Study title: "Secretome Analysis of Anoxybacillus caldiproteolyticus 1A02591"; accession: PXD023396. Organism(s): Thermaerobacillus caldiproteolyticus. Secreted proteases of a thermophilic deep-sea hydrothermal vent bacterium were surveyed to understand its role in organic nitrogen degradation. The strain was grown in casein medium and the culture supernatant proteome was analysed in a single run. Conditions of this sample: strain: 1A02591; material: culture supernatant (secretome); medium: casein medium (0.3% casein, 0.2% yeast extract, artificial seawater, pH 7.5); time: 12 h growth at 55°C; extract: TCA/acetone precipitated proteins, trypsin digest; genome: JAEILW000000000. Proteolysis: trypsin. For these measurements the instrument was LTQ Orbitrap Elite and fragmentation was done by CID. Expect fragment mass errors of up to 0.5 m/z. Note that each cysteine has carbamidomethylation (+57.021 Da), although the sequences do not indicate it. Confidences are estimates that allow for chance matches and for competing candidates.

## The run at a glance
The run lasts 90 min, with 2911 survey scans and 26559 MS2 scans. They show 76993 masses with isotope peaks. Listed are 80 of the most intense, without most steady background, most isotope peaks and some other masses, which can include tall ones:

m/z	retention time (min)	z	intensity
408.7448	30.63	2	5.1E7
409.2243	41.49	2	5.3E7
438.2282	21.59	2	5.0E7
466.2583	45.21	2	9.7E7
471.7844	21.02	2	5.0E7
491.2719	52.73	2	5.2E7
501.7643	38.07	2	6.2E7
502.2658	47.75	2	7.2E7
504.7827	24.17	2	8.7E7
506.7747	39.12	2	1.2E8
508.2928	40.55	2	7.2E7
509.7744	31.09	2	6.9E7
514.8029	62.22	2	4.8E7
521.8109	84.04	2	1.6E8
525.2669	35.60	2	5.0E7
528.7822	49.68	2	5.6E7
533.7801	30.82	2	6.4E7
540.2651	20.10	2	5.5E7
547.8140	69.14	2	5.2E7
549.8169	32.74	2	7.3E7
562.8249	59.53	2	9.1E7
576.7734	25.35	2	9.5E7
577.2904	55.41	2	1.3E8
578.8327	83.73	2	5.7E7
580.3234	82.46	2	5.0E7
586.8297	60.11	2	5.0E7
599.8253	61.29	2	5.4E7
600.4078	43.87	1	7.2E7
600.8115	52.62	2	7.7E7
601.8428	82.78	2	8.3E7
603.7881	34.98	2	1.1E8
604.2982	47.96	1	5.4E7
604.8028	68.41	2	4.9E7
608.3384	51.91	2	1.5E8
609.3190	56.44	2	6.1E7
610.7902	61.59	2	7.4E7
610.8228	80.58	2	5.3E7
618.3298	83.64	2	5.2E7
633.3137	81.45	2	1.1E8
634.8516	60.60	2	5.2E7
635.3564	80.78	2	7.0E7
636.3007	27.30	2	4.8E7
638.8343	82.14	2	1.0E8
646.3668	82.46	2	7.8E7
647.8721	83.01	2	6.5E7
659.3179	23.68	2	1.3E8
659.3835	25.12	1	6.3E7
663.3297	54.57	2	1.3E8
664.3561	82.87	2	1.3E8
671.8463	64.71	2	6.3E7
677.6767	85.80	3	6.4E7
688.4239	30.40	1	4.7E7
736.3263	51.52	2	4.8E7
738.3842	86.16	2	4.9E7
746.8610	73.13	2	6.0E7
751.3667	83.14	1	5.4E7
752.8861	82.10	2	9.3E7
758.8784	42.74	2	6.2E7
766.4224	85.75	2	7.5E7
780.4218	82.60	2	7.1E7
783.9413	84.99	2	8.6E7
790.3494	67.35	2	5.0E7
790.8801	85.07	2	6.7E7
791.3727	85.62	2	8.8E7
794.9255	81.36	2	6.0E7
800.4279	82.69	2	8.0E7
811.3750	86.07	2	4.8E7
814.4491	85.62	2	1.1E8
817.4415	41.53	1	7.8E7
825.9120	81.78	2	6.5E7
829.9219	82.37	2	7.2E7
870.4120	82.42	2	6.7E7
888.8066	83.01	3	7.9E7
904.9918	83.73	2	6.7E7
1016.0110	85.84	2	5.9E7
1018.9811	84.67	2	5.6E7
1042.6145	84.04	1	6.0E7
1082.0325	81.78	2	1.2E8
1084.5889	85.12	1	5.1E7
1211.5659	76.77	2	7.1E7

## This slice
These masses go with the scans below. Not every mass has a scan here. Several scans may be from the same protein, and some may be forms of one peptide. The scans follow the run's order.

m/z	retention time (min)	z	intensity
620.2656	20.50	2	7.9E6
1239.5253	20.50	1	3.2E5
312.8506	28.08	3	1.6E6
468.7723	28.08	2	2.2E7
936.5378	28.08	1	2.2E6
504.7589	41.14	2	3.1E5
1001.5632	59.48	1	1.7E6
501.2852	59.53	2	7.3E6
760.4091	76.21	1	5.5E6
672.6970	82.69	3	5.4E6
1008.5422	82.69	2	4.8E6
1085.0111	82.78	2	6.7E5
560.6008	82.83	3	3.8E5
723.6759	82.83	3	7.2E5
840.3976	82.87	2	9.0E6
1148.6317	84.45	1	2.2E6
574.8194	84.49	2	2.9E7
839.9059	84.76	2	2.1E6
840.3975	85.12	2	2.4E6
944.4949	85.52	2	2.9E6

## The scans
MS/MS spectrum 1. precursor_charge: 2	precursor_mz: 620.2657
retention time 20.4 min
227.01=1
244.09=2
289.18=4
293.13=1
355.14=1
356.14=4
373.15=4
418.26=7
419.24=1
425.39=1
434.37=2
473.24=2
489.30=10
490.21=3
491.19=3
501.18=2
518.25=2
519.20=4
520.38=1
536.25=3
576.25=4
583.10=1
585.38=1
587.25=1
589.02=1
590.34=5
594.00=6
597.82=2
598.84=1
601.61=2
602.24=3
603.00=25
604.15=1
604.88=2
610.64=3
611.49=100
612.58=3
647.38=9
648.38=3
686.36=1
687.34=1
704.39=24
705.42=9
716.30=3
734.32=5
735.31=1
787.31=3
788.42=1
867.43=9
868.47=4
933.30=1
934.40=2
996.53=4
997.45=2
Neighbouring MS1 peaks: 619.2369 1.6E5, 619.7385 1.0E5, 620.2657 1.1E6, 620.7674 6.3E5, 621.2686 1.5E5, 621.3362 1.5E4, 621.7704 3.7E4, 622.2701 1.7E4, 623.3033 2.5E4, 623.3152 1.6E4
Peak labels:
ion	m/z
y2 +NR	289.18
y3 +E	418.26
y4 +A	489.30
y5 +T	590.34
y6 +G	647.38
y7 +G	704.39
y8 +Y	867.43
y9 +E	996.53
b3 +QDE	373.15
b4 +Y	536.25
b3-NH3	356.14
b4-NH3	519.20
b5-NH3	576.25
b7-NH3	734.32
p-H2O++	611.49
y3 13C	419.24
y4 13C	490.21
b4-NH3 13C	520.38
y6 13C	648.38
y7 13C	705.42
b7-NH3 13C	735.31
y8 13C	868.47
y9 13C	997.45
Sequence: QDEYGGTAENR
Chance of being right: 0.99

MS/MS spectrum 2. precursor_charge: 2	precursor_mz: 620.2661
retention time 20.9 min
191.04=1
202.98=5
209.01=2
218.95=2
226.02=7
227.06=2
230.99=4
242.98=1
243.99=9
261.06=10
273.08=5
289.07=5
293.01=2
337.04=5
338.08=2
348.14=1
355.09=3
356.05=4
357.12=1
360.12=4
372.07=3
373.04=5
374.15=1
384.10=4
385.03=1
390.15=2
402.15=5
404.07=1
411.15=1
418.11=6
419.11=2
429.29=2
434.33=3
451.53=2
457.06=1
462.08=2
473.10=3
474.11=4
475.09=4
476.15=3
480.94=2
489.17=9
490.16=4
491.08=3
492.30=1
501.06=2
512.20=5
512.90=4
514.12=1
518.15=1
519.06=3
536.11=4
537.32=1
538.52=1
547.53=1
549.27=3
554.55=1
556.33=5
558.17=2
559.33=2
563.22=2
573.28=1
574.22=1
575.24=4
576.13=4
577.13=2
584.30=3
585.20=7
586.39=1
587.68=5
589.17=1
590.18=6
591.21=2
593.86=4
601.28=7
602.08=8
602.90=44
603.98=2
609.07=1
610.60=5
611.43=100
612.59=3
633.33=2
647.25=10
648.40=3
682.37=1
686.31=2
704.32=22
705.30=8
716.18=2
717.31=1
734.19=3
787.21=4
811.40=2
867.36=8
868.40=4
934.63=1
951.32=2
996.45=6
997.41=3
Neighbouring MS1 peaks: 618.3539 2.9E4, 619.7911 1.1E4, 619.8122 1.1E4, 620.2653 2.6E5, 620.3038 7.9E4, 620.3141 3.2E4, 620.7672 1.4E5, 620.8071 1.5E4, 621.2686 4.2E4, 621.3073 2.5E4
The same precursor as scan 1. Shared peaks include that scan's y2, y3, y4, y5, y6, y7, y8 and y9.
Peak labels:
ion	m/z
y2 +NR	289.07
y3 +E	418.11
y4 +A	489.17
y5 +T	590.18
y6 +G	647.25
y7 +G	704.32
y8 +Y	867.36
y9 +E	996.45
b2 +QD	243.99
b3 +E	373.04
b4 +Y	536.11
y7-H2O	686.31
b2-H2O	226.02
b3-H2O	355.09
b3-NH3	356.05
b4-NH3	519.06
b5-H2O	575.24
b5-NH3	576.13
b7-NH3	734.19
p-H2O++	611.43
b3 13C	374.15
y3 13C	419.11
y4 13C	490.16
b5-NH3 13C	577.13
y5 13C	591.21
y6 13C	648.40
y7 13C	705.30
y8 13C	868.40
y9 13C	997.41
Sequence: QDEYGGTAENR
Chance of being right: 0.99

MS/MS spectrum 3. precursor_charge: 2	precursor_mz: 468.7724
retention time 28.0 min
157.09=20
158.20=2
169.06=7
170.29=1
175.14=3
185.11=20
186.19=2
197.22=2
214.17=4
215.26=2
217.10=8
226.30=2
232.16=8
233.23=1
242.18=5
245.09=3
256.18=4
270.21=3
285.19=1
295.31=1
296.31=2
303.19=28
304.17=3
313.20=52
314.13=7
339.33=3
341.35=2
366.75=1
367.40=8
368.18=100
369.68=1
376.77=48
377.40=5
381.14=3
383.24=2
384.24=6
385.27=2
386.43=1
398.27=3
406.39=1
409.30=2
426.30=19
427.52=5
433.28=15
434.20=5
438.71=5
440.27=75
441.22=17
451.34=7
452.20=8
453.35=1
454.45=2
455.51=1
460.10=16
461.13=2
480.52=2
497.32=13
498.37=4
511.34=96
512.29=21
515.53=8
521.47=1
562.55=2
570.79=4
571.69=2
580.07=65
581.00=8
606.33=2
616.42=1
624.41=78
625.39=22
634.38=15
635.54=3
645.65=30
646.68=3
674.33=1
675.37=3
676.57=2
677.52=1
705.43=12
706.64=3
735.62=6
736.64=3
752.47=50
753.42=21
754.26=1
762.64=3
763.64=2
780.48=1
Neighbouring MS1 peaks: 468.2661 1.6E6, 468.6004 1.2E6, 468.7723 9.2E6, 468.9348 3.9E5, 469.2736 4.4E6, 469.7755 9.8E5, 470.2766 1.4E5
Peak labels:
ion	m/z
y1 +R	175.14
y2 +G	232.16
y3 +A	303.19
y4 +H	440.27
y5 +A	511.34
y5++	256.18
y6 +L	624.41
y7 +Q	752.47
y7++	376.77
y8++ +I	433.28
b2 +AI	185.11
b3 +Q	313.20
b4 +L	426.30
b5 +A	497.32
b6 +H	634.38
b7 +A	705.43
y2-H2O	214.17
b3-NH3	296.31
b4-NH3	409.30
a4	398.27
y1-H2O or a2	157.09
p-H2O++	460.10
y4 13C	441.22
b5 13C	498.37
y5 13C	512.29
y6 13C	625.39
b6 13C	635.54
y7 13C	753.42
Sequence: AIQLAHAGR
Chance of being right: 0.99

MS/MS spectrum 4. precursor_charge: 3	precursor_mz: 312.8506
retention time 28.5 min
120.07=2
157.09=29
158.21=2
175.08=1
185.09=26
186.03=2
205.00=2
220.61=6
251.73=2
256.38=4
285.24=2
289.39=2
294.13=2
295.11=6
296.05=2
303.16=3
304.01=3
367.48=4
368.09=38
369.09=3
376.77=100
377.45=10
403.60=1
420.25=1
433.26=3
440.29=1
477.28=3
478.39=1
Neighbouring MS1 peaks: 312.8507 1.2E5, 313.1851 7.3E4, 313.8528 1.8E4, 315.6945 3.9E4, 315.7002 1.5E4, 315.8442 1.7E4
Same neutral mass as scan 3, at another charge and at about the same time. Recurring here: that scan's b2, y3, y5++, y7++ and y8++.
Peak labels:
ion	m/z
y3 +AGR	303.16
y4++ +H	220.61
y5++ +A	256.38
y7++ +QL	376.77
y8++ +I	433.26
b2 +AI	185.09
b3-H2O	295.11
a2 or y1-H2O	157.09
Sequence: AIQLAHAGR
Chance of being right: 0.99

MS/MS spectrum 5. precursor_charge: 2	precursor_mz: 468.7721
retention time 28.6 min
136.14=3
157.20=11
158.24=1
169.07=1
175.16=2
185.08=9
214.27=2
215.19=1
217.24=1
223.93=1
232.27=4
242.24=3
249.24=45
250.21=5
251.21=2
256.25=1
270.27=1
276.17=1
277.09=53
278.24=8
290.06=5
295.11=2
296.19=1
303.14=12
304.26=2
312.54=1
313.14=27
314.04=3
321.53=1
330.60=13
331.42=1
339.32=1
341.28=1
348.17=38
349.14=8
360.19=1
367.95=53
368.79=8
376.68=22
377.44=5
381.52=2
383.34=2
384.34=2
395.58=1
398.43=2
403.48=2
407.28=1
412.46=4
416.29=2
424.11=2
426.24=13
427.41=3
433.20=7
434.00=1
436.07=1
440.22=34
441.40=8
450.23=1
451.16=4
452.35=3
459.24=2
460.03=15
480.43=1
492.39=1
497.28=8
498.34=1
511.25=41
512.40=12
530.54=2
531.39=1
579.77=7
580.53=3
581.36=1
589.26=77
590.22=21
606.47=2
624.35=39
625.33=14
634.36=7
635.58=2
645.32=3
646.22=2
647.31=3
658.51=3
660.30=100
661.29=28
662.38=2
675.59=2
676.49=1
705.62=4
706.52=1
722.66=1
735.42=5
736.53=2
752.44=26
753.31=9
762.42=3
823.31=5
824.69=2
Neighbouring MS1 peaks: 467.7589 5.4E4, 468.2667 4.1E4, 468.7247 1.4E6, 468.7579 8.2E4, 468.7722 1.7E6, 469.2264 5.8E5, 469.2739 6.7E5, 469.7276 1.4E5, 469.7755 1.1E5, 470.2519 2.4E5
Same neutral mass as scan 4, in a different charge state and at about the same time. The peaks in common include that scan's b2, y3, y7++ and y8++.
Peak labels:
ion	m/z
y1 +R	175.16
y3 +AG	303.14
y4 +H	440.22
y5 +A	511.25
y6 +L	624.35
y7 +Q	752.44
y7++	376.68
y8++ +I	433.20
b2 +AI	185.08
b3 +Q	313.14
b4 +L	426.24
b5 +A	497.28
b6 +H	634.36
b8 +AG	762.42
y7-NH3	735.42
a2	157.20
p-H2O++	460.03
b4 13C	427.41
y4 13C	441.40
b5 13C	498.34
y5 13C	512.40
y6 13C	625.33
y7-NH3 13C	736.53
y7 13C	753.31
Sequence: AIQLAHAGR
Chance of being right: 0.99

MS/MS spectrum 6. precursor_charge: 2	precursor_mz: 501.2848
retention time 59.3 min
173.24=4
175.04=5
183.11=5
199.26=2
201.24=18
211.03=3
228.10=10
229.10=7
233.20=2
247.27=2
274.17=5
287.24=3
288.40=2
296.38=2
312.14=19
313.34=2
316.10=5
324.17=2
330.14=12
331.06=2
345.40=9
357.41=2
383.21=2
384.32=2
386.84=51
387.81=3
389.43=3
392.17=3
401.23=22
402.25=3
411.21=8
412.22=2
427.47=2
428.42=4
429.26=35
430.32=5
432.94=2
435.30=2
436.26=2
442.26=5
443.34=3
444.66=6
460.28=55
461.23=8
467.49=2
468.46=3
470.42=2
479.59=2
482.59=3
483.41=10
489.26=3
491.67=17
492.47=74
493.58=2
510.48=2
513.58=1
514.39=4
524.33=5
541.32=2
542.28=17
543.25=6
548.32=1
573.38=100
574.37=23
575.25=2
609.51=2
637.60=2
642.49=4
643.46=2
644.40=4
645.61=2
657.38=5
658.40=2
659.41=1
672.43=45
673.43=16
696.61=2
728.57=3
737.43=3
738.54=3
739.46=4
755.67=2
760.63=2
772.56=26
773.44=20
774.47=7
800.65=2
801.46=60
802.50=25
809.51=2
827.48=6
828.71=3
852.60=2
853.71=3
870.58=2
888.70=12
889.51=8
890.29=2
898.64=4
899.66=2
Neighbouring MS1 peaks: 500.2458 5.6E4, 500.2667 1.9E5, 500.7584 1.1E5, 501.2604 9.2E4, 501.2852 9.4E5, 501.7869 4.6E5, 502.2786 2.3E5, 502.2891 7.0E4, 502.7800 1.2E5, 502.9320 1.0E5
Peak labels:
ion	m/z
y2 +VR	274.17
y3 +A	345.40
y4 +D	460.28
y5 +I	573.38
y5++	287.24
y6 +V	672.43
y7 +E	801.46
y8 +S	888.70
b2 +LS	201.24
b3 +E	330.14
b4 +V	429.26
b5 +I	542.28
b6 +D	657.38
b8 +AV	827.48
y4-H2O	442.26
b2-H2O	183.11
b3-H2O	312.14
b4-H2O	411.21
b5-H2O	524.33
a2	173.24
a5	514.39
y7++ or a4	401.23
p-H2O++	492.47
b4-H2O 13C	412.22
b4 13C	430.32
y4 13C	461.23
b5 13C	543.25
y5 13C	574.37
b6 13C	658.40
y6 13C	673.43
y7 13C	802.50
y8 13C	889.51
Sequence: LSEVIDAVR
Chance of being right: 0.99

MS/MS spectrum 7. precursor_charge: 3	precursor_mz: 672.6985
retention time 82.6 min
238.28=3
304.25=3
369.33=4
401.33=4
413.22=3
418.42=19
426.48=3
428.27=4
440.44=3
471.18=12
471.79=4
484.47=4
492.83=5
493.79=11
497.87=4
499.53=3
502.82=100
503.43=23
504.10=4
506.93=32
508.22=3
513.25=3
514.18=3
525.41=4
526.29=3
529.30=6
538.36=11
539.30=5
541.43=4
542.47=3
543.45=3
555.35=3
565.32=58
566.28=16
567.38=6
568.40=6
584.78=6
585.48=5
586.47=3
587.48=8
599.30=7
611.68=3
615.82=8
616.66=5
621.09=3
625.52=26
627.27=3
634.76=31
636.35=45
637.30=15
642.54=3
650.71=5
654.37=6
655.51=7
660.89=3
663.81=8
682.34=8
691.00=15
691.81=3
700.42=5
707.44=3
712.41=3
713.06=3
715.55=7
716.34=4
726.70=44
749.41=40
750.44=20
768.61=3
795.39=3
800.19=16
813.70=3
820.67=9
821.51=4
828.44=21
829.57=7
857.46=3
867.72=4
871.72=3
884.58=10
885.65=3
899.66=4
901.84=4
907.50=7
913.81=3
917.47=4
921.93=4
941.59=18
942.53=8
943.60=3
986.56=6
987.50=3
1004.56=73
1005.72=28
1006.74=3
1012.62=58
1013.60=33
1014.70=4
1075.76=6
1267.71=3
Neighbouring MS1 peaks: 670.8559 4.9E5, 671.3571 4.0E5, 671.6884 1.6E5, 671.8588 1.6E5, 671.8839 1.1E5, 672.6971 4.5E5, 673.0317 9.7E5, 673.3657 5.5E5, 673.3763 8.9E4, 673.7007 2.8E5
Peak labels:
ion	m/z
y2 +ER	304.25
y3 +N	418.42
y4 +F	565.32
y5 +A	636.35
y6 +I	749.41
y8 +SA	907.50
y9 +P	1004.56
y9++	502.82
y10++ +A	538.36
b4	428.27
b5 +T	529.30
b8 +GEI	828.44
b9 +L	941.59
b9++	471.18
b10 +A	1012.62
b10++	506.93
b11++ +P	555.35
b13 +SA	1267.71
b13++	634.76
b14++ +I	691.00
b15++ +A	726.70
b16++ +F	800.19
y9-H2O++	493.79
b13-H2O++	625.52
b14-H2O++ or b14-NH3++	682.34
y4 13C	566.28
y5 13C	637.30
y6 13C	750.44
b8 13C	829.57
b9 13C	942.53
y9 13C	1005.72
b10 13C	1013.60
Sequence: KAEVTGEILAPSAIAFNER
Chance of being right: 0.99

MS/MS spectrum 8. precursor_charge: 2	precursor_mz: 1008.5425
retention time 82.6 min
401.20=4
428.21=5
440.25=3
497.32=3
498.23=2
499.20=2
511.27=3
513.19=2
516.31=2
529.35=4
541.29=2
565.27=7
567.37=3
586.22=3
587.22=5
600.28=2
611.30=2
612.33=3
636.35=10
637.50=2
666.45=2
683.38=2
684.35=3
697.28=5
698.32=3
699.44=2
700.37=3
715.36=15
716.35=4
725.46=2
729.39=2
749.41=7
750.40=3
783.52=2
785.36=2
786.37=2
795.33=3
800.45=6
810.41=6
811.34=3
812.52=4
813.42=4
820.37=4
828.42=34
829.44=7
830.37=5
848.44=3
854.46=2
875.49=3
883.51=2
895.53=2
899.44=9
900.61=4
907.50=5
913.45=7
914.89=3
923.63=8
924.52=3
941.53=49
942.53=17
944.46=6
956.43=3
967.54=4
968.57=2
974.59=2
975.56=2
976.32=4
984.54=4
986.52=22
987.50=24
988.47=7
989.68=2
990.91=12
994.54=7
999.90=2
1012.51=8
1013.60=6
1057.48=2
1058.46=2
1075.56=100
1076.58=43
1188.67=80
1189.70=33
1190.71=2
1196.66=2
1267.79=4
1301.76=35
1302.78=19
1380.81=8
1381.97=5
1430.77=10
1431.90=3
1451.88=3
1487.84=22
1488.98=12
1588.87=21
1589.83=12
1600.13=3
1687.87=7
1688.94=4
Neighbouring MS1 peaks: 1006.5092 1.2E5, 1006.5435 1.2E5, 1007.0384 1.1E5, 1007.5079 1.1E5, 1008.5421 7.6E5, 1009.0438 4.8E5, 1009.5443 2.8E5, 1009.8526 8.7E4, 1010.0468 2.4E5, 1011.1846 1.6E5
The same neutral mass as scan 7, in a different charge state and at about the same time. The peaks in common include that scan's b8, b9, b10, b13, y4, y5, y6 and y8.
Peak labels:
ion	m/z
y4	565.27
y5 +A	636.35
y6 +I	749.41
y7 +A	820.37
y8 +S	907.50
y10 +AP	1075.56
y11 +L	1188.67
y12 +I	1301.76
y13 +E	1430.77
y14 +G	1487.84
y15 +T	1588.87
y16 +V	1687.87
y18++ +AE	944.46
b4	428.21
b5 +T	529.35
b7 +GE	715.36
b8 +I	828.42
b9 +L	941.53
b10 +A	1012.51
b12 +PS	1196.66
b13 +A	1267.79
b14 +I	1380.81
b15 +A	1451.88
y3-NH3	401.20
y9-H2O	986.52
y9-NH3	987.50
y10-H2O	1057.48
b5-H2O	511.27
b7-H2O	697.28
b8-H2O	810.41
b9-H2O	923.63
b10-H2O	994.54
a8	800.45
a10	984.54
y5 13C	637.50
b7 13C	716.35
y6 13C	750.40
b8 13C	829.44
b9 13C	942.53
y9-NH3 13C	988.47
b10 13C	1013.60
y10 13C	1076.58
y11 13C	1189.70
y12 13C	1302.78
b14 13C	1381.97
y13 13C	1431.90
y14 13C	1488.98
y15 13C	1589.83
y16 13C	1688.94
Sequence: KAEVTGEILAPSAIAFNER
Chance of being right: 0.99

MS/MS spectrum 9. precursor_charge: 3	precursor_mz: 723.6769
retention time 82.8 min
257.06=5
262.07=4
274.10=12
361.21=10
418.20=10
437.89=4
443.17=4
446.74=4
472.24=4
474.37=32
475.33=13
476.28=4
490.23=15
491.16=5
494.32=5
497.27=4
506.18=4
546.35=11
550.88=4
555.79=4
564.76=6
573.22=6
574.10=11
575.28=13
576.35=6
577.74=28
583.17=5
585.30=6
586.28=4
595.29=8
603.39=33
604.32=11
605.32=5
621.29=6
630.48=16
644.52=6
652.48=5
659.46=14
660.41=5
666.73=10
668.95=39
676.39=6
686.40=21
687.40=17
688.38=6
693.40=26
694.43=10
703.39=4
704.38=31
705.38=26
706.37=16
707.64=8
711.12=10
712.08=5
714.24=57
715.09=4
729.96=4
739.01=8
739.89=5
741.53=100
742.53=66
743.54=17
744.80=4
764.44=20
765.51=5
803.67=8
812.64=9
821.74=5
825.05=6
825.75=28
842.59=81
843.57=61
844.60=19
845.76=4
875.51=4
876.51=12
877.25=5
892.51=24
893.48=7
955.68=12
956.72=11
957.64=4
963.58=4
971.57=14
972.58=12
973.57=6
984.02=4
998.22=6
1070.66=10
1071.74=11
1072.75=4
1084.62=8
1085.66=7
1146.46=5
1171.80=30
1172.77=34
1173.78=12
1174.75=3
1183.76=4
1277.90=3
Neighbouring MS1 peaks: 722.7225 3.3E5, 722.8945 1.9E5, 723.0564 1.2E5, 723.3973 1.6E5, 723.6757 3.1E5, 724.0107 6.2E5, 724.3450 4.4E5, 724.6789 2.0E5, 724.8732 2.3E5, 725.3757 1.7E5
Peak labels:
ion	m/z
y4	418.20
y5 +Q	546.35
y6 +F	693.40
y7 +A	764.44
y8 +Q	892.51
y8++	446.74
y16+++	603.39
b4	490.23
b12++	703.39
b13++ +A	739.01
b14++ +F	812.64
b15++ +Q	876.51
y6-NH3	676.39
y8-NH3	875.51
b4-H2O	472.24
b11-H2O++	630.48
b14-H2O++	803.67
b4 13C	491.16
y6 13C	694.43
y7 13C	765.51
y8 13C	893.48
Sequence: EMTKSDIEETIQAFQN(+0.98)GAR
Chance of being right: 0.95

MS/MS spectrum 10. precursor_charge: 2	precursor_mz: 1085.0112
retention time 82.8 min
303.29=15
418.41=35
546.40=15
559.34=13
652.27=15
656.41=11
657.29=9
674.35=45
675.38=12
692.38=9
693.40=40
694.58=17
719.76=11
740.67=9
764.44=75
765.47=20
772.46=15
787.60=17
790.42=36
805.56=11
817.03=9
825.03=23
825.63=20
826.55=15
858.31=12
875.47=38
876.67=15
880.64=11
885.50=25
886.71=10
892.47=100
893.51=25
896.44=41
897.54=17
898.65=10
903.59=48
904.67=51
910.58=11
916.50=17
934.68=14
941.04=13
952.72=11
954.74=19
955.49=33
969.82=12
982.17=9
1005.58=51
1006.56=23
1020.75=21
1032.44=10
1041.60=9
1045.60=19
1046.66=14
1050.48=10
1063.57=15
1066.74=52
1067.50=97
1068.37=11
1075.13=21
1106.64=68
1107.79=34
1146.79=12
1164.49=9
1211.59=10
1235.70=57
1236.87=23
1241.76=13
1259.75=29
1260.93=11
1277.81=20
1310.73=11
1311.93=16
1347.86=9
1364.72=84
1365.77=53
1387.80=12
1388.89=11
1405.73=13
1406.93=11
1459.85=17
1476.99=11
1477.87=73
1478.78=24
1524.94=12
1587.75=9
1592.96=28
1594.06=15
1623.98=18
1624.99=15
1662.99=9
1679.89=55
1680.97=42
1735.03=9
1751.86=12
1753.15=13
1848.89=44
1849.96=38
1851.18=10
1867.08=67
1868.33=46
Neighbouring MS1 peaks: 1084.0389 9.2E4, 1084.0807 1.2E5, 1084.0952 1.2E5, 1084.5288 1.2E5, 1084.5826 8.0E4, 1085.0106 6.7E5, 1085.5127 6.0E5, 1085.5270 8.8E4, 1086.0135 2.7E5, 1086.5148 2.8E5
Same neutral mass as scan 9, in a different charge state and at about the same time. Shared peaks include scan 9's y4, y5, y6, y7 and y8.
Peak labels:
ion	m/z
y3 +GAR	303.29
y4 +N(+0.98)	418.41
y5 +Q	546.40
y6 +F	693.40
y7 +A	764.44
y8 +Q	892.47
y9 +I	1005.58
y10 +T	1106.64
y11 +E	1235.70
y12 +E	1364.72
y13 +I	1477.87
y14 +D	1592.96
y15 +S	1679.89
y16++ +K	904.67
y18++ +MT	1020.75
b6	692.38
b7 +I	805.56
b9 +EE	1063.57
b10 +T	1164.49
b11 +I	1277.81
b12 +Q	1405.73
b14 +AF	1623.98
b15 +Q	1751.86
y8-NH3	875.47
b5-H2O	559.34
b6-H2O	674.35
b8-H2O	916.50
b9-H2O	1045.60
b11-H2O	1259.75
b12-H2O	1387.80
b16-H2O	1848.89
y6 13C	694.58
y7 13C	765.47
y8 13C	893.51
y9 13C	1006.56
b9-H2O 13C	1046.66
y10 13C	1107.79
y11 13C	1236.87
b11-H2O 13C	1260.93
y12 13C	1365.77
b12-H2O 13C	1388.89
y13 13C	1478.78
y14 13C	1594.06
b14 13C	1624.99
y15 13C	1680.97
b16-H2O 13C	1849.96
Sequence: EMTKSDIEETIQAFQN(+0.98)GAR
Chance of being right: 0.98

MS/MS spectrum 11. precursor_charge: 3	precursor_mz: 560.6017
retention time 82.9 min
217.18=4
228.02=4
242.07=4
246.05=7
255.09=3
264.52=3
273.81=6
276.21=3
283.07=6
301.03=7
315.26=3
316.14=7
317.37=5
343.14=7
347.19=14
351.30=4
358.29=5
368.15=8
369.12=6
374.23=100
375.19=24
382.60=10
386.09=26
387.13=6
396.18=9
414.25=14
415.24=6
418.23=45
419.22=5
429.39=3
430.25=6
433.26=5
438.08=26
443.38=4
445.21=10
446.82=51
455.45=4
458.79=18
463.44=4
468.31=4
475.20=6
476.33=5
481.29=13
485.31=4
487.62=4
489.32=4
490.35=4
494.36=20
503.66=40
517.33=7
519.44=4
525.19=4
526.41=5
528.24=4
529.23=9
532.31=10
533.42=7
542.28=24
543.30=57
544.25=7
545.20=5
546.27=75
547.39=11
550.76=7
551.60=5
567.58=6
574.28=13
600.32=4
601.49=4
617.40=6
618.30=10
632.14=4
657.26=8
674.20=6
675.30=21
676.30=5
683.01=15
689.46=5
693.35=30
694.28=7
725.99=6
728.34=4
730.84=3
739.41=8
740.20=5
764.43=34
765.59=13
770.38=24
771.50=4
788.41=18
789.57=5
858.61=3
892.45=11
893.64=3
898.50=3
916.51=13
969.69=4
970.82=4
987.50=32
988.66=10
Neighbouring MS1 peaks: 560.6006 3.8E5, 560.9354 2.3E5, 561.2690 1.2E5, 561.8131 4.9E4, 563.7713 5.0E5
Relative to scan 10, this peptide measures about 489.22 Da lighter. Recurring here: that scan's y4, y5, y6, y7 and y8. Moved by the same mass: scan 10's b7 to 316.14 (b3 here), b9 to 574.28 (b5 here), b10 to 675.30 (b6 here), b11 to 788.41 (b7 here), b12 to 916.51 (b8 here).
Peak labels:
ion	m/z
y4	418.23
y5 +Q	546.27
y6 +F	693.35
y6++	347.19
y7 +A	764.43
y7++	382.60
y8 +Q	892.45
y8++	446.82
y9++ +I	503.66
y11++ +ET	618.30
y12++ +E	683.01
y13++ +I	739.41
b3 +SDI	316.14
b4 +E	445.21
b5 +E	574.28
b6 +T	675.30
b7 +I	788.41
b8 +Q	916.51
b8++	458.79
b9 +A	987.50
b9++	494.36
y5-H2O	528.24
y5-NH3	529.23
b6-H2O	657.26
b7-H2O	770.38
y4 13C	419.22
y5 13C	547.39
y6 13C	694.28
y7 13C	765.59
b7-H2O 13C	771.50
b7 13C	789.57
y8 13C	893.64
b9 13C	988.66
Sequence: SDIEETIQAFQN(+0.98)GAR
Chance of being right: 0.99

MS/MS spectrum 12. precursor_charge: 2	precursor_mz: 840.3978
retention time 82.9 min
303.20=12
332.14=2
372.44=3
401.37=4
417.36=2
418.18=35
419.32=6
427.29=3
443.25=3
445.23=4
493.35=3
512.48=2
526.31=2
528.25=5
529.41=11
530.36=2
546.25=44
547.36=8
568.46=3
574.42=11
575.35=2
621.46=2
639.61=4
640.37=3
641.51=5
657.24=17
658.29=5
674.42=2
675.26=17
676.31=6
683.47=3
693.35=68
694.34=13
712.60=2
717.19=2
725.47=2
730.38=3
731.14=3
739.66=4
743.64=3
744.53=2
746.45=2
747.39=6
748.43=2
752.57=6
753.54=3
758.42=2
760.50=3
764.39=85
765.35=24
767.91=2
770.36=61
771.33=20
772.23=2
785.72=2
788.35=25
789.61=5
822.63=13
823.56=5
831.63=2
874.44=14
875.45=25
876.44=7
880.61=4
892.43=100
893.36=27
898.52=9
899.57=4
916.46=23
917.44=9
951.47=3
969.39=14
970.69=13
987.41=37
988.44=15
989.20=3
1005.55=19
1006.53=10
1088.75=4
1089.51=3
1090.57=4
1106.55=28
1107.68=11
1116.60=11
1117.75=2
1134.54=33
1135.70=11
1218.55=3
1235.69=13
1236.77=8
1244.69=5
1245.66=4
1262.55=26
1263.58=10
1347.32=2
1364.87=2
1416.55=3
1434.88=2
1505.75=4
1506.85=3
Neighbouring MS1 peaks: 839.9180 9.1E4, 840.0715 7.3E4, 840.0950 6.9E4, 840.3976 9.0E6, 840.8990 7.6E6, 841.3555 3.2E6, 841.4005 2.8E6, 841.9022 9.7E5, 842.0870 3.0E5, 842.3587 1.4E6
Same neutral mass as scan 11, in a different charge state and at about the same time. The peaks in common include that scan's b7, b8, b9, y4, y5, y6, y7 and y8.
Peak labels:
ion	m/z
y3 +GAR	303.20
y4 +N(+0.98)	418.18
y5 +Q	546.25
y6 +F	693.35
y7 +A	764.39
y8 +Q	892.43
y9 +I	1005.55
y10 +T	1106.55
y11 +E	1235.69
b4	445.23
b5 +E	574.42
b6 +T	675.26
b7 +I	788.35
b8 +Q	916.46
b9 +A	987.41
b10 +F	1134.54
b11 +Q	1262.55
b14 +N(+0.98)GA	1505.75
y5-H2O	528.25
y7-NH3	747.39
y8-H2O	874.44
y8-NH3	875.45
y11-NH3	1218.55
b4-H2O	427.29
b6-H2O	657.24
b7-H2O	770.36
b9-H2O	969.39
b10-H2O	1116.60
b13-H2O	1416.55
y4 13C	419.32
y5 13C	547.36
b5 13C	575.35
y6 13C	694.34
y7-NH3 13C	748.43
y7 13C	765.35
b7-H2O 13C	771.33
y8-NH3 13C	876.44
y8 13C	893.36
b8 13C	917.44
y9 13C	1006.53
y10 13C	1107.68
b10-H2O 13C	1117.75
b10 13C	1135.70
y11 13C	1236.77
b11 13C	1263.58
b14 13C	1506.85
Sequence: SDIEETIQAFQN(+0.98)GAR
Chance of being right: 0.95

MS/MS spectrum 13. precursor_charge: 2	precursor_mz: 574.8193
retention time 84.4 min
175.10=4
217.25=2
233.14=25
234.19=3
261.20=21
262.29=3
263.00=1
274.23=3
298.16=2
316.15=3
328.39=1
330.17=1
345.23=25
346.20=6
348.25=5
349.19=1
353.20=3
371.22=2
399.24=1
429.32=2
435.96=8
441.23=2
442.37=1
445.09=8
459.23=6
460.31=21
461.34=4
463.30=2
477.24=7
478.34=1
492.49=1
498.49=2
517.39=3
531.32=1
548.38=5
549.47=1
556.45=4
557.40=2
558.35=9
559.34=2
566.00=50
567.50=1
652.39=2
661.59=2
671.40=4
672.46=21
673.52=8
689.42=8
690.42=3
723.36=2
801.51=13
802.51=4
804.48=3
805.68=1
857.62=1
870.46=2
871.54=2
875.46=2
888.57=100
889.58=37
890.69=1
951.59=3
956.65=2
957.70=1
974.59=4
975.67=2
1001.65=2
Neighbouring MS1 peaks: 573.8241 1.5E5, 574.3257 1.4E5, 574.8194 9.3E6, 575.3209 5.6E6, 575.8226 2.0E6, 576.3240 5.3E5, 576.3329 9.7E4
Against scan 6, this peptide measures about 147.07 Da heavier. Recurring here: that scan's y2, y3, y4, y6, y7 and y8. Shifted by that mass: scan 6's b2 to 348.25 (b3 here), b3 to 477.24 (b4 here), b5 to 689.42 (b6 here), b6 to 804.48 (b7 here), b8 to 974.59 (b9 here).
Peak labels:
ion	m/z
y1 +R	175.10
y2 +V	274.23
y3 +A	345.23
y4 +D	460.31
y6 +VI	672.46
y7 +E	801.51
y8 +S	888.57
y8++	445.09
b2 +FL	261.20
b3 +S	348.25
b4 +E	477.24
b6 +VI	689.42
b7 +D	804.48
b8 +A	875.46
b9 +V	974.59
y5-NH3	556.45
y8-H2O	870.46
b4-H2O	459.23
b5-H2O	558.35
b6-H2O	671.40
a2	233.14
a5	548.38
p-H2O++	566.00
y4 13C	461.34
b4 13C	478.34
b5-H2O 13C	559.34
y6 13C	673.52
b6 13C	690.42
y7 13C	802.51
y8 13C	889.58
b9 13C	975.67
Sequence: FLSEVIDAVR
Chance of being right: 0.99

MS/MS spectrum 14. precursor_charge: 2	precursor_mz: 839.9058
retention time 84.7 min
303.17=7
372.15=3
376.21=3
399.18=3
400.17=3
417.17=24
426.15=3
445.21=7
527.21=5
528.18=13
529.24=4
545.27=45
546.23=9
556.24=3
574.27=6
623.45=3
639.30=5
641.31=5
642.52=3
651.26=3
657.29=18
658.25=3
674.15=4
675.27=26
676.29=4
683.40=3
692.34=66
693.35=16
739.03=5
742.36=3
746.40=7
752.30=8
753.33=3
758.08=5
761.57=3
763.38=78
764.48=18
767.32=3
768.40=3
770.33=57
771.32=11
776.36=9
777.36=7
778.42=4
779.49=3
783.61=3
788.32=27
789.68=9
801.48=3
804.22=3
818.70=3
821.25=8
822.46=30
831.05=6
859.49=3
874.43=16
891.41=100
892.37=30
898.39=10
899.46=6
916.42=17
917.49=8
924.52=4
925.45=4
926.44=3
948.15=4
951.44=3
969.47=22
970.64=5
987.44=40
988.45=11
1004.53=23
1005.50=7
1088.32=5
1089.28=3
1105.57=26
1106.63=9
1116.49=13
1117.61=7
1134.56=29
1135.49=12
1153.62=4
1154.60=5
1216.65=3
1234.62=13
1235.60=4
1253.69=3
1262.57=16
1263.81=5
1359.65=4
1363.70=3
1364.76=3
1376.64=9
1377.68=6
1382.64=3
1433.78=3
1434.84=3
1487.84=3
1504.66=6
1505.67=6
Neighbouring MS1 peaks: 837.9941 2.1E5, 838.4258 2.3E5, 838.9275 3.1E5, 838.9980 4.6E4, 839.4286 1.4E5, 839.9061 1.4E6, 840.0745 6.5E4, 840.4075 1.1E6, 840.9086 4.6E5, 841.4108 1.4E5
Relative to scan 12, the neutral mass is about 0.98 Da lighter. The peaks in common include scan 12's b5, b6, b7, b8, b9, b10, b11 and y3.
Peak labels:
ion	m/z
y3 +GAR	303.17
y4 +N	417.17
y5 +Q	545.27
y6 +F	692.34
y7 +A	763.38
y8 +Q	891.41
y9 +I	1004.53
y10 +T	1105.57
y11 +E	1234.62
y12 +E	1363.70
b4	445.21
b5 +E	574.27
b6 +T	675.27
b7 +I	788.32
b8 +Q	916.42
b9 +A	987.44
b10 +F	1134.56
b11 +Q	1262.57
b12 +N	1376.64
b13 +G	1433.78
b14 +A	1504.66
y4-H2O	399.18
y4-NH3	400.17
y5-NH3	528.18
y7-NH3	746.40
y8-NH3	874.43
y11-H2O	1216.65
b5-H2O	556.24
b6-H2O	657.29
b7-H2O	770.33
b8-H2O	898.39
b9-H2O	969.47
b10-H2O	1116.49
b12-NH3	1359.65
y5-NH3 13C	529.24
b6 13C	676.29
y6 13C	693.35
y7 13C	764.48
b7-H2O 13C	771.32
y8 13C	892.37
b8 13C	917.49
b9-H2O 13C	970.64
b9 13C	988.45
y9 13C	1005.50
y10 13C	1106.63
b10 13C	1135.49
y11 13C	1235.60
y12 13C	1364.76
b12 13C	1377.68
b13 13C	1434.84
b14 13C	1505.67
Sequence: SDIEETIQAFQNGAR
Chance of being right: 0.99

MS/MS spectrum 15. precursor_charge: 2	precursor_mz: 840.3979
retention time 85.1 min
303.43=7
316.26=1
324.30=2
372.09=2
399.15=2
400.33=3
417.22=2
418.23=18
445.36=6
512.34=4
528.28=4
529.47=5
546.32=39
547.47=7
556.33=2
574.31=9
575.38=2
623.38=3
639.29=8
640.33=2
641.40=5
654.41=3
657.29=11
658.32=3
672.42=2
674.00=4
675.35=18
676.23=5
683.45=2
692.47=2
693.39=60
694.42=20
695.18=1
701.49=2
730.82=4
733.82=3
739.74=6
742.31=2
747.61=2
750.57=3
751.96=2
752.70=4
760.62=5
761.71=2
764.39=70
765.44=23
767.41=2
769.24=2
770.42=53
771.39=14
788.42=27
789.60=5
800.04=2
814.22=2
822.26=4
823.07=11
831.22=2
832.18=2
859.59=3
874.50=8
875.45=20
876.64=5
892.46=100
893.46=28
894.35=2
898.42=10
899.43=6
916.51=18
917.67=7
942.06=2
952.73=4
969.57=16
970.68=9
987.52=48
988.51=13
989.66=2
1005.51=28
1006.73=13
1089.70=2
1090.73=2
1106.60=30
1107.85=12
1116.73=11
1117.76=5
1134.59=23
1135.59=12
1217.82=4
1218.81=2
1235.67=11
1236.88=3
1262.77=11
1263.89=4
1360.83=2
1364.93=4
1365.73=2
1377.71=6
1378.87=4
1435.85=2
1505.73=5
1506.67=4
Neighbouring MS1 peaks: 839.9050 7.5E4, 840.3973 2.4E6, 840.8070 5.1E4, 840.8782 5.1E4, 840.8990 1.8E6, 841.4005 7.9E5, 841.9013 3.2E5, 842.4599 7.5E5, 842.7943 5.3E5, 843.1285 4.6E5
The same precursor as scan 12, but 2 min later. Shared peaks include that scan's y4, y5, y6, y7, y8, y9, y10 and y11.
Peak labels:
ion	m/z
y4	418.23
y5 +Q	546.32
y6 +F	693.39
y7 +A	764.39
y8 +Q	892.46
y9 +I	1005.51
y10 +T	1106.60
y11 +E	1235.67
b4	445.36
b5 +E	574.31
b6 +T	675.35
b7 +I	788.42
b8 +Q	916.51
b9 +A	987.52
b10 +F	1134.59
b11 +Q	1262.77
b12 +N(+0.98)	1377.71
b14 +GA	1505.73
y4-H2O	400.33
y5-H2O	528.28
y8-H2O	874.50
y8-NH3	875.45
b5-H2O	556.33
b6-H2O	657.29
b7-H2O	770.42
b8-H2O	898.42
b9-H2O	969.57
a4	417.22
y5 13C	547.47
b5 13C	575.38
b6 13C	676.23
y6 13C	694.42
y7 13C	765.44
b7-H2O 13C	771.39
b7 13C	789.60
y8-NH3 13C	876.64
y8 13C	893.46
b8 13C	917.67
b9-H2O 13C	970.68
b10 13C	1135.59
b11 13C	1263.89
b12 13C	1378.87
b14 13C	1506.67
Sequence: SDIEETIQAFQN(+0.98)GAR
Chance of being right: 0.98

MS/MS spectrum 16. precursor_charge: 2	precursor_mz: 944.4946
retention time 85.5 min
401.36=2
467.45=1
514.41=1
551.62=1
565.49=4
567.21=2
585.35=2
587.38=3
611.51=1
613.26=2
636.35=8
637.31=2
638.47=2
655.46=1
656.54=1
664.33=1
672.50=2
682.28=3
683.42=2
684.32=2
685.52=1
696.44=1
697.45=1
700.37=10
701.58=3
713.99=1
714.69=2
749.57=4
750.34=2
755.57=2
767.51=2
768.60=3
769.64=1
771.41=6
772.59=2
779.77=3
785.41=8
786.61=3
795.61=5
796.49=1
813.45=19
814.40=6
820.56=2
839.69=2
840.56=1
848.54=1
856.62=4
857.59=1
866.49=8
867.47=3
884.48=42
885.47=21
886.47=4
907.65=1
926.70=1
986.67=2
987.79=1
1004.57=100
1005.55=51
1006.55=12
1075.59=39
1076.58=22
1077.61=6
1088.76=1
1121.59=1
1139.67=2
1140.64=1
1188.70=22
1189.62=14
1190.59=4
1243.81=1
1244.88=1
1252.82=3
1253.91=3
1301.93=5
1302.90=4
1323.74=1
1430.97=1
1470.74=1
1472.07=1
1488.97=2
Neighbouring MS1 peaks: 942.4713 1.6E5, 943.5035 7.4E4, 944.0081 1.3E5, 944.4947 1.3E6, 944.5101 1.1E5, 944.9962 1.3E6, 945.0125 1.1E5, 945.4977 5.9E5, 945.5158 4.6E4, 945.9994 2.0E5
Against scan 8, the neutral mass is about 128.10 Da lighter. Shared peaks include that scan's y4, y5, y6, y10 and y11. Moved by the same mass: that scan's b7 to 587.38 (b6 here), b8 to 700.37 (b7 here), b9 to 813.45 (b8 here), b10 to 884.48 (b9 here), b14 to 1252.82 (b13 here).
Peak labels:
ion	m/z
y4	565.49
y5 +A	636.35
y6 +I	749.57
y9 +PSA	1004.57
y10 +A	1075.59
y11 +L	1188.70
b6	587.38
b7 +I	700.37
b8 +L	813.45
b9 +A	884.48
b13	1252.82
b7-H2O	682.28
b9-H2O	866.49
a7	672.50
a8	785.41
a9	856.62
y5 13C	637.31
b7-H2O 13C	683.42
b8 13C	814.40
b9-H2O 13C	867.47
b9 13C	885.47
y9 13C	1005.55
y10 13C	1076.58
y11 13C	1189.62
Sequence: AEVTGEILAPSAIAFNER
Chance of being right: 0.99

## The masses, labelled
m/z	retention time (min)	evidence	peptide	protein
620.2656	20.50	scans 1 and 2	QDEYGGTAENR	namA
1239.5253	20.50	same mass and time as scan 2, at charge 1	QDEYGGTAENR	namA
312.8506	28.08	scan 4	AIQLAHAGR	namA
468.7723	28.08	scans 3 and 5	AIQLAHAGR	namA
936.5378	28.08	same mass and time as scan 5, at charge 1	AIQLAHAGR	namA
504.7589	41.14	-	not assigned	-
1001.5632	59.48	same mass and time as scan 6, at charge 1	LSEVIDAVR	namA
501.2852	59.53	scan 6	LSEVIDAVR	namA
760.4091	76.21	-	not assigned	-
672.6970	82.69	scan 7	KAEVTGEILAPSAIAFNER	namA
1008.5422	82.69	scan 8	KAEVTGEILAPSAIAFNER	namA
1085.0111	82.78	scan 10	EMTKSDIEETIQAFQN(+0.98)GAR	namA
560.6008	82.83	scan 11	SDIEETIQAFQN(+0.98)GAR	namA
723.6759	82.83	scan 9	EMTKSDIEETIQAFQN(+0.98)GAR	namA
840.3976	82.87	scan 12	SDIEETIQAFQN(+0.98)GAR	namA
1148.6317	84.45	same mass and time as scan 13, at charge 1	FLSEVIDAVR	namA
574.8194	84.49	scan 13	FLSEVIDAVR	namA
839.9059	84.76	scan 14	SDIEETIQAFQNGAR	namA
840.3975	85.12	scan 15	SDIEETIQAFQN(+0.98)GAR	namA
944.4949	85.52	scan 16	AEVTGEILAPSAIAFNER	namA

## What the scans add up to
- Scans 1, 2, 3, 4, 5, 6, 7, 8, 9, 10, 11, 12, 13, 14, 15 and 16: 8 peptides of NADPH dehydrogenase (namA, A0A7V9Z3K7, Thermaerobacillus caldiproteolyticus). These scans cover residues 100-127, 133-151, 183-193 and 196-205 of its 338 residues.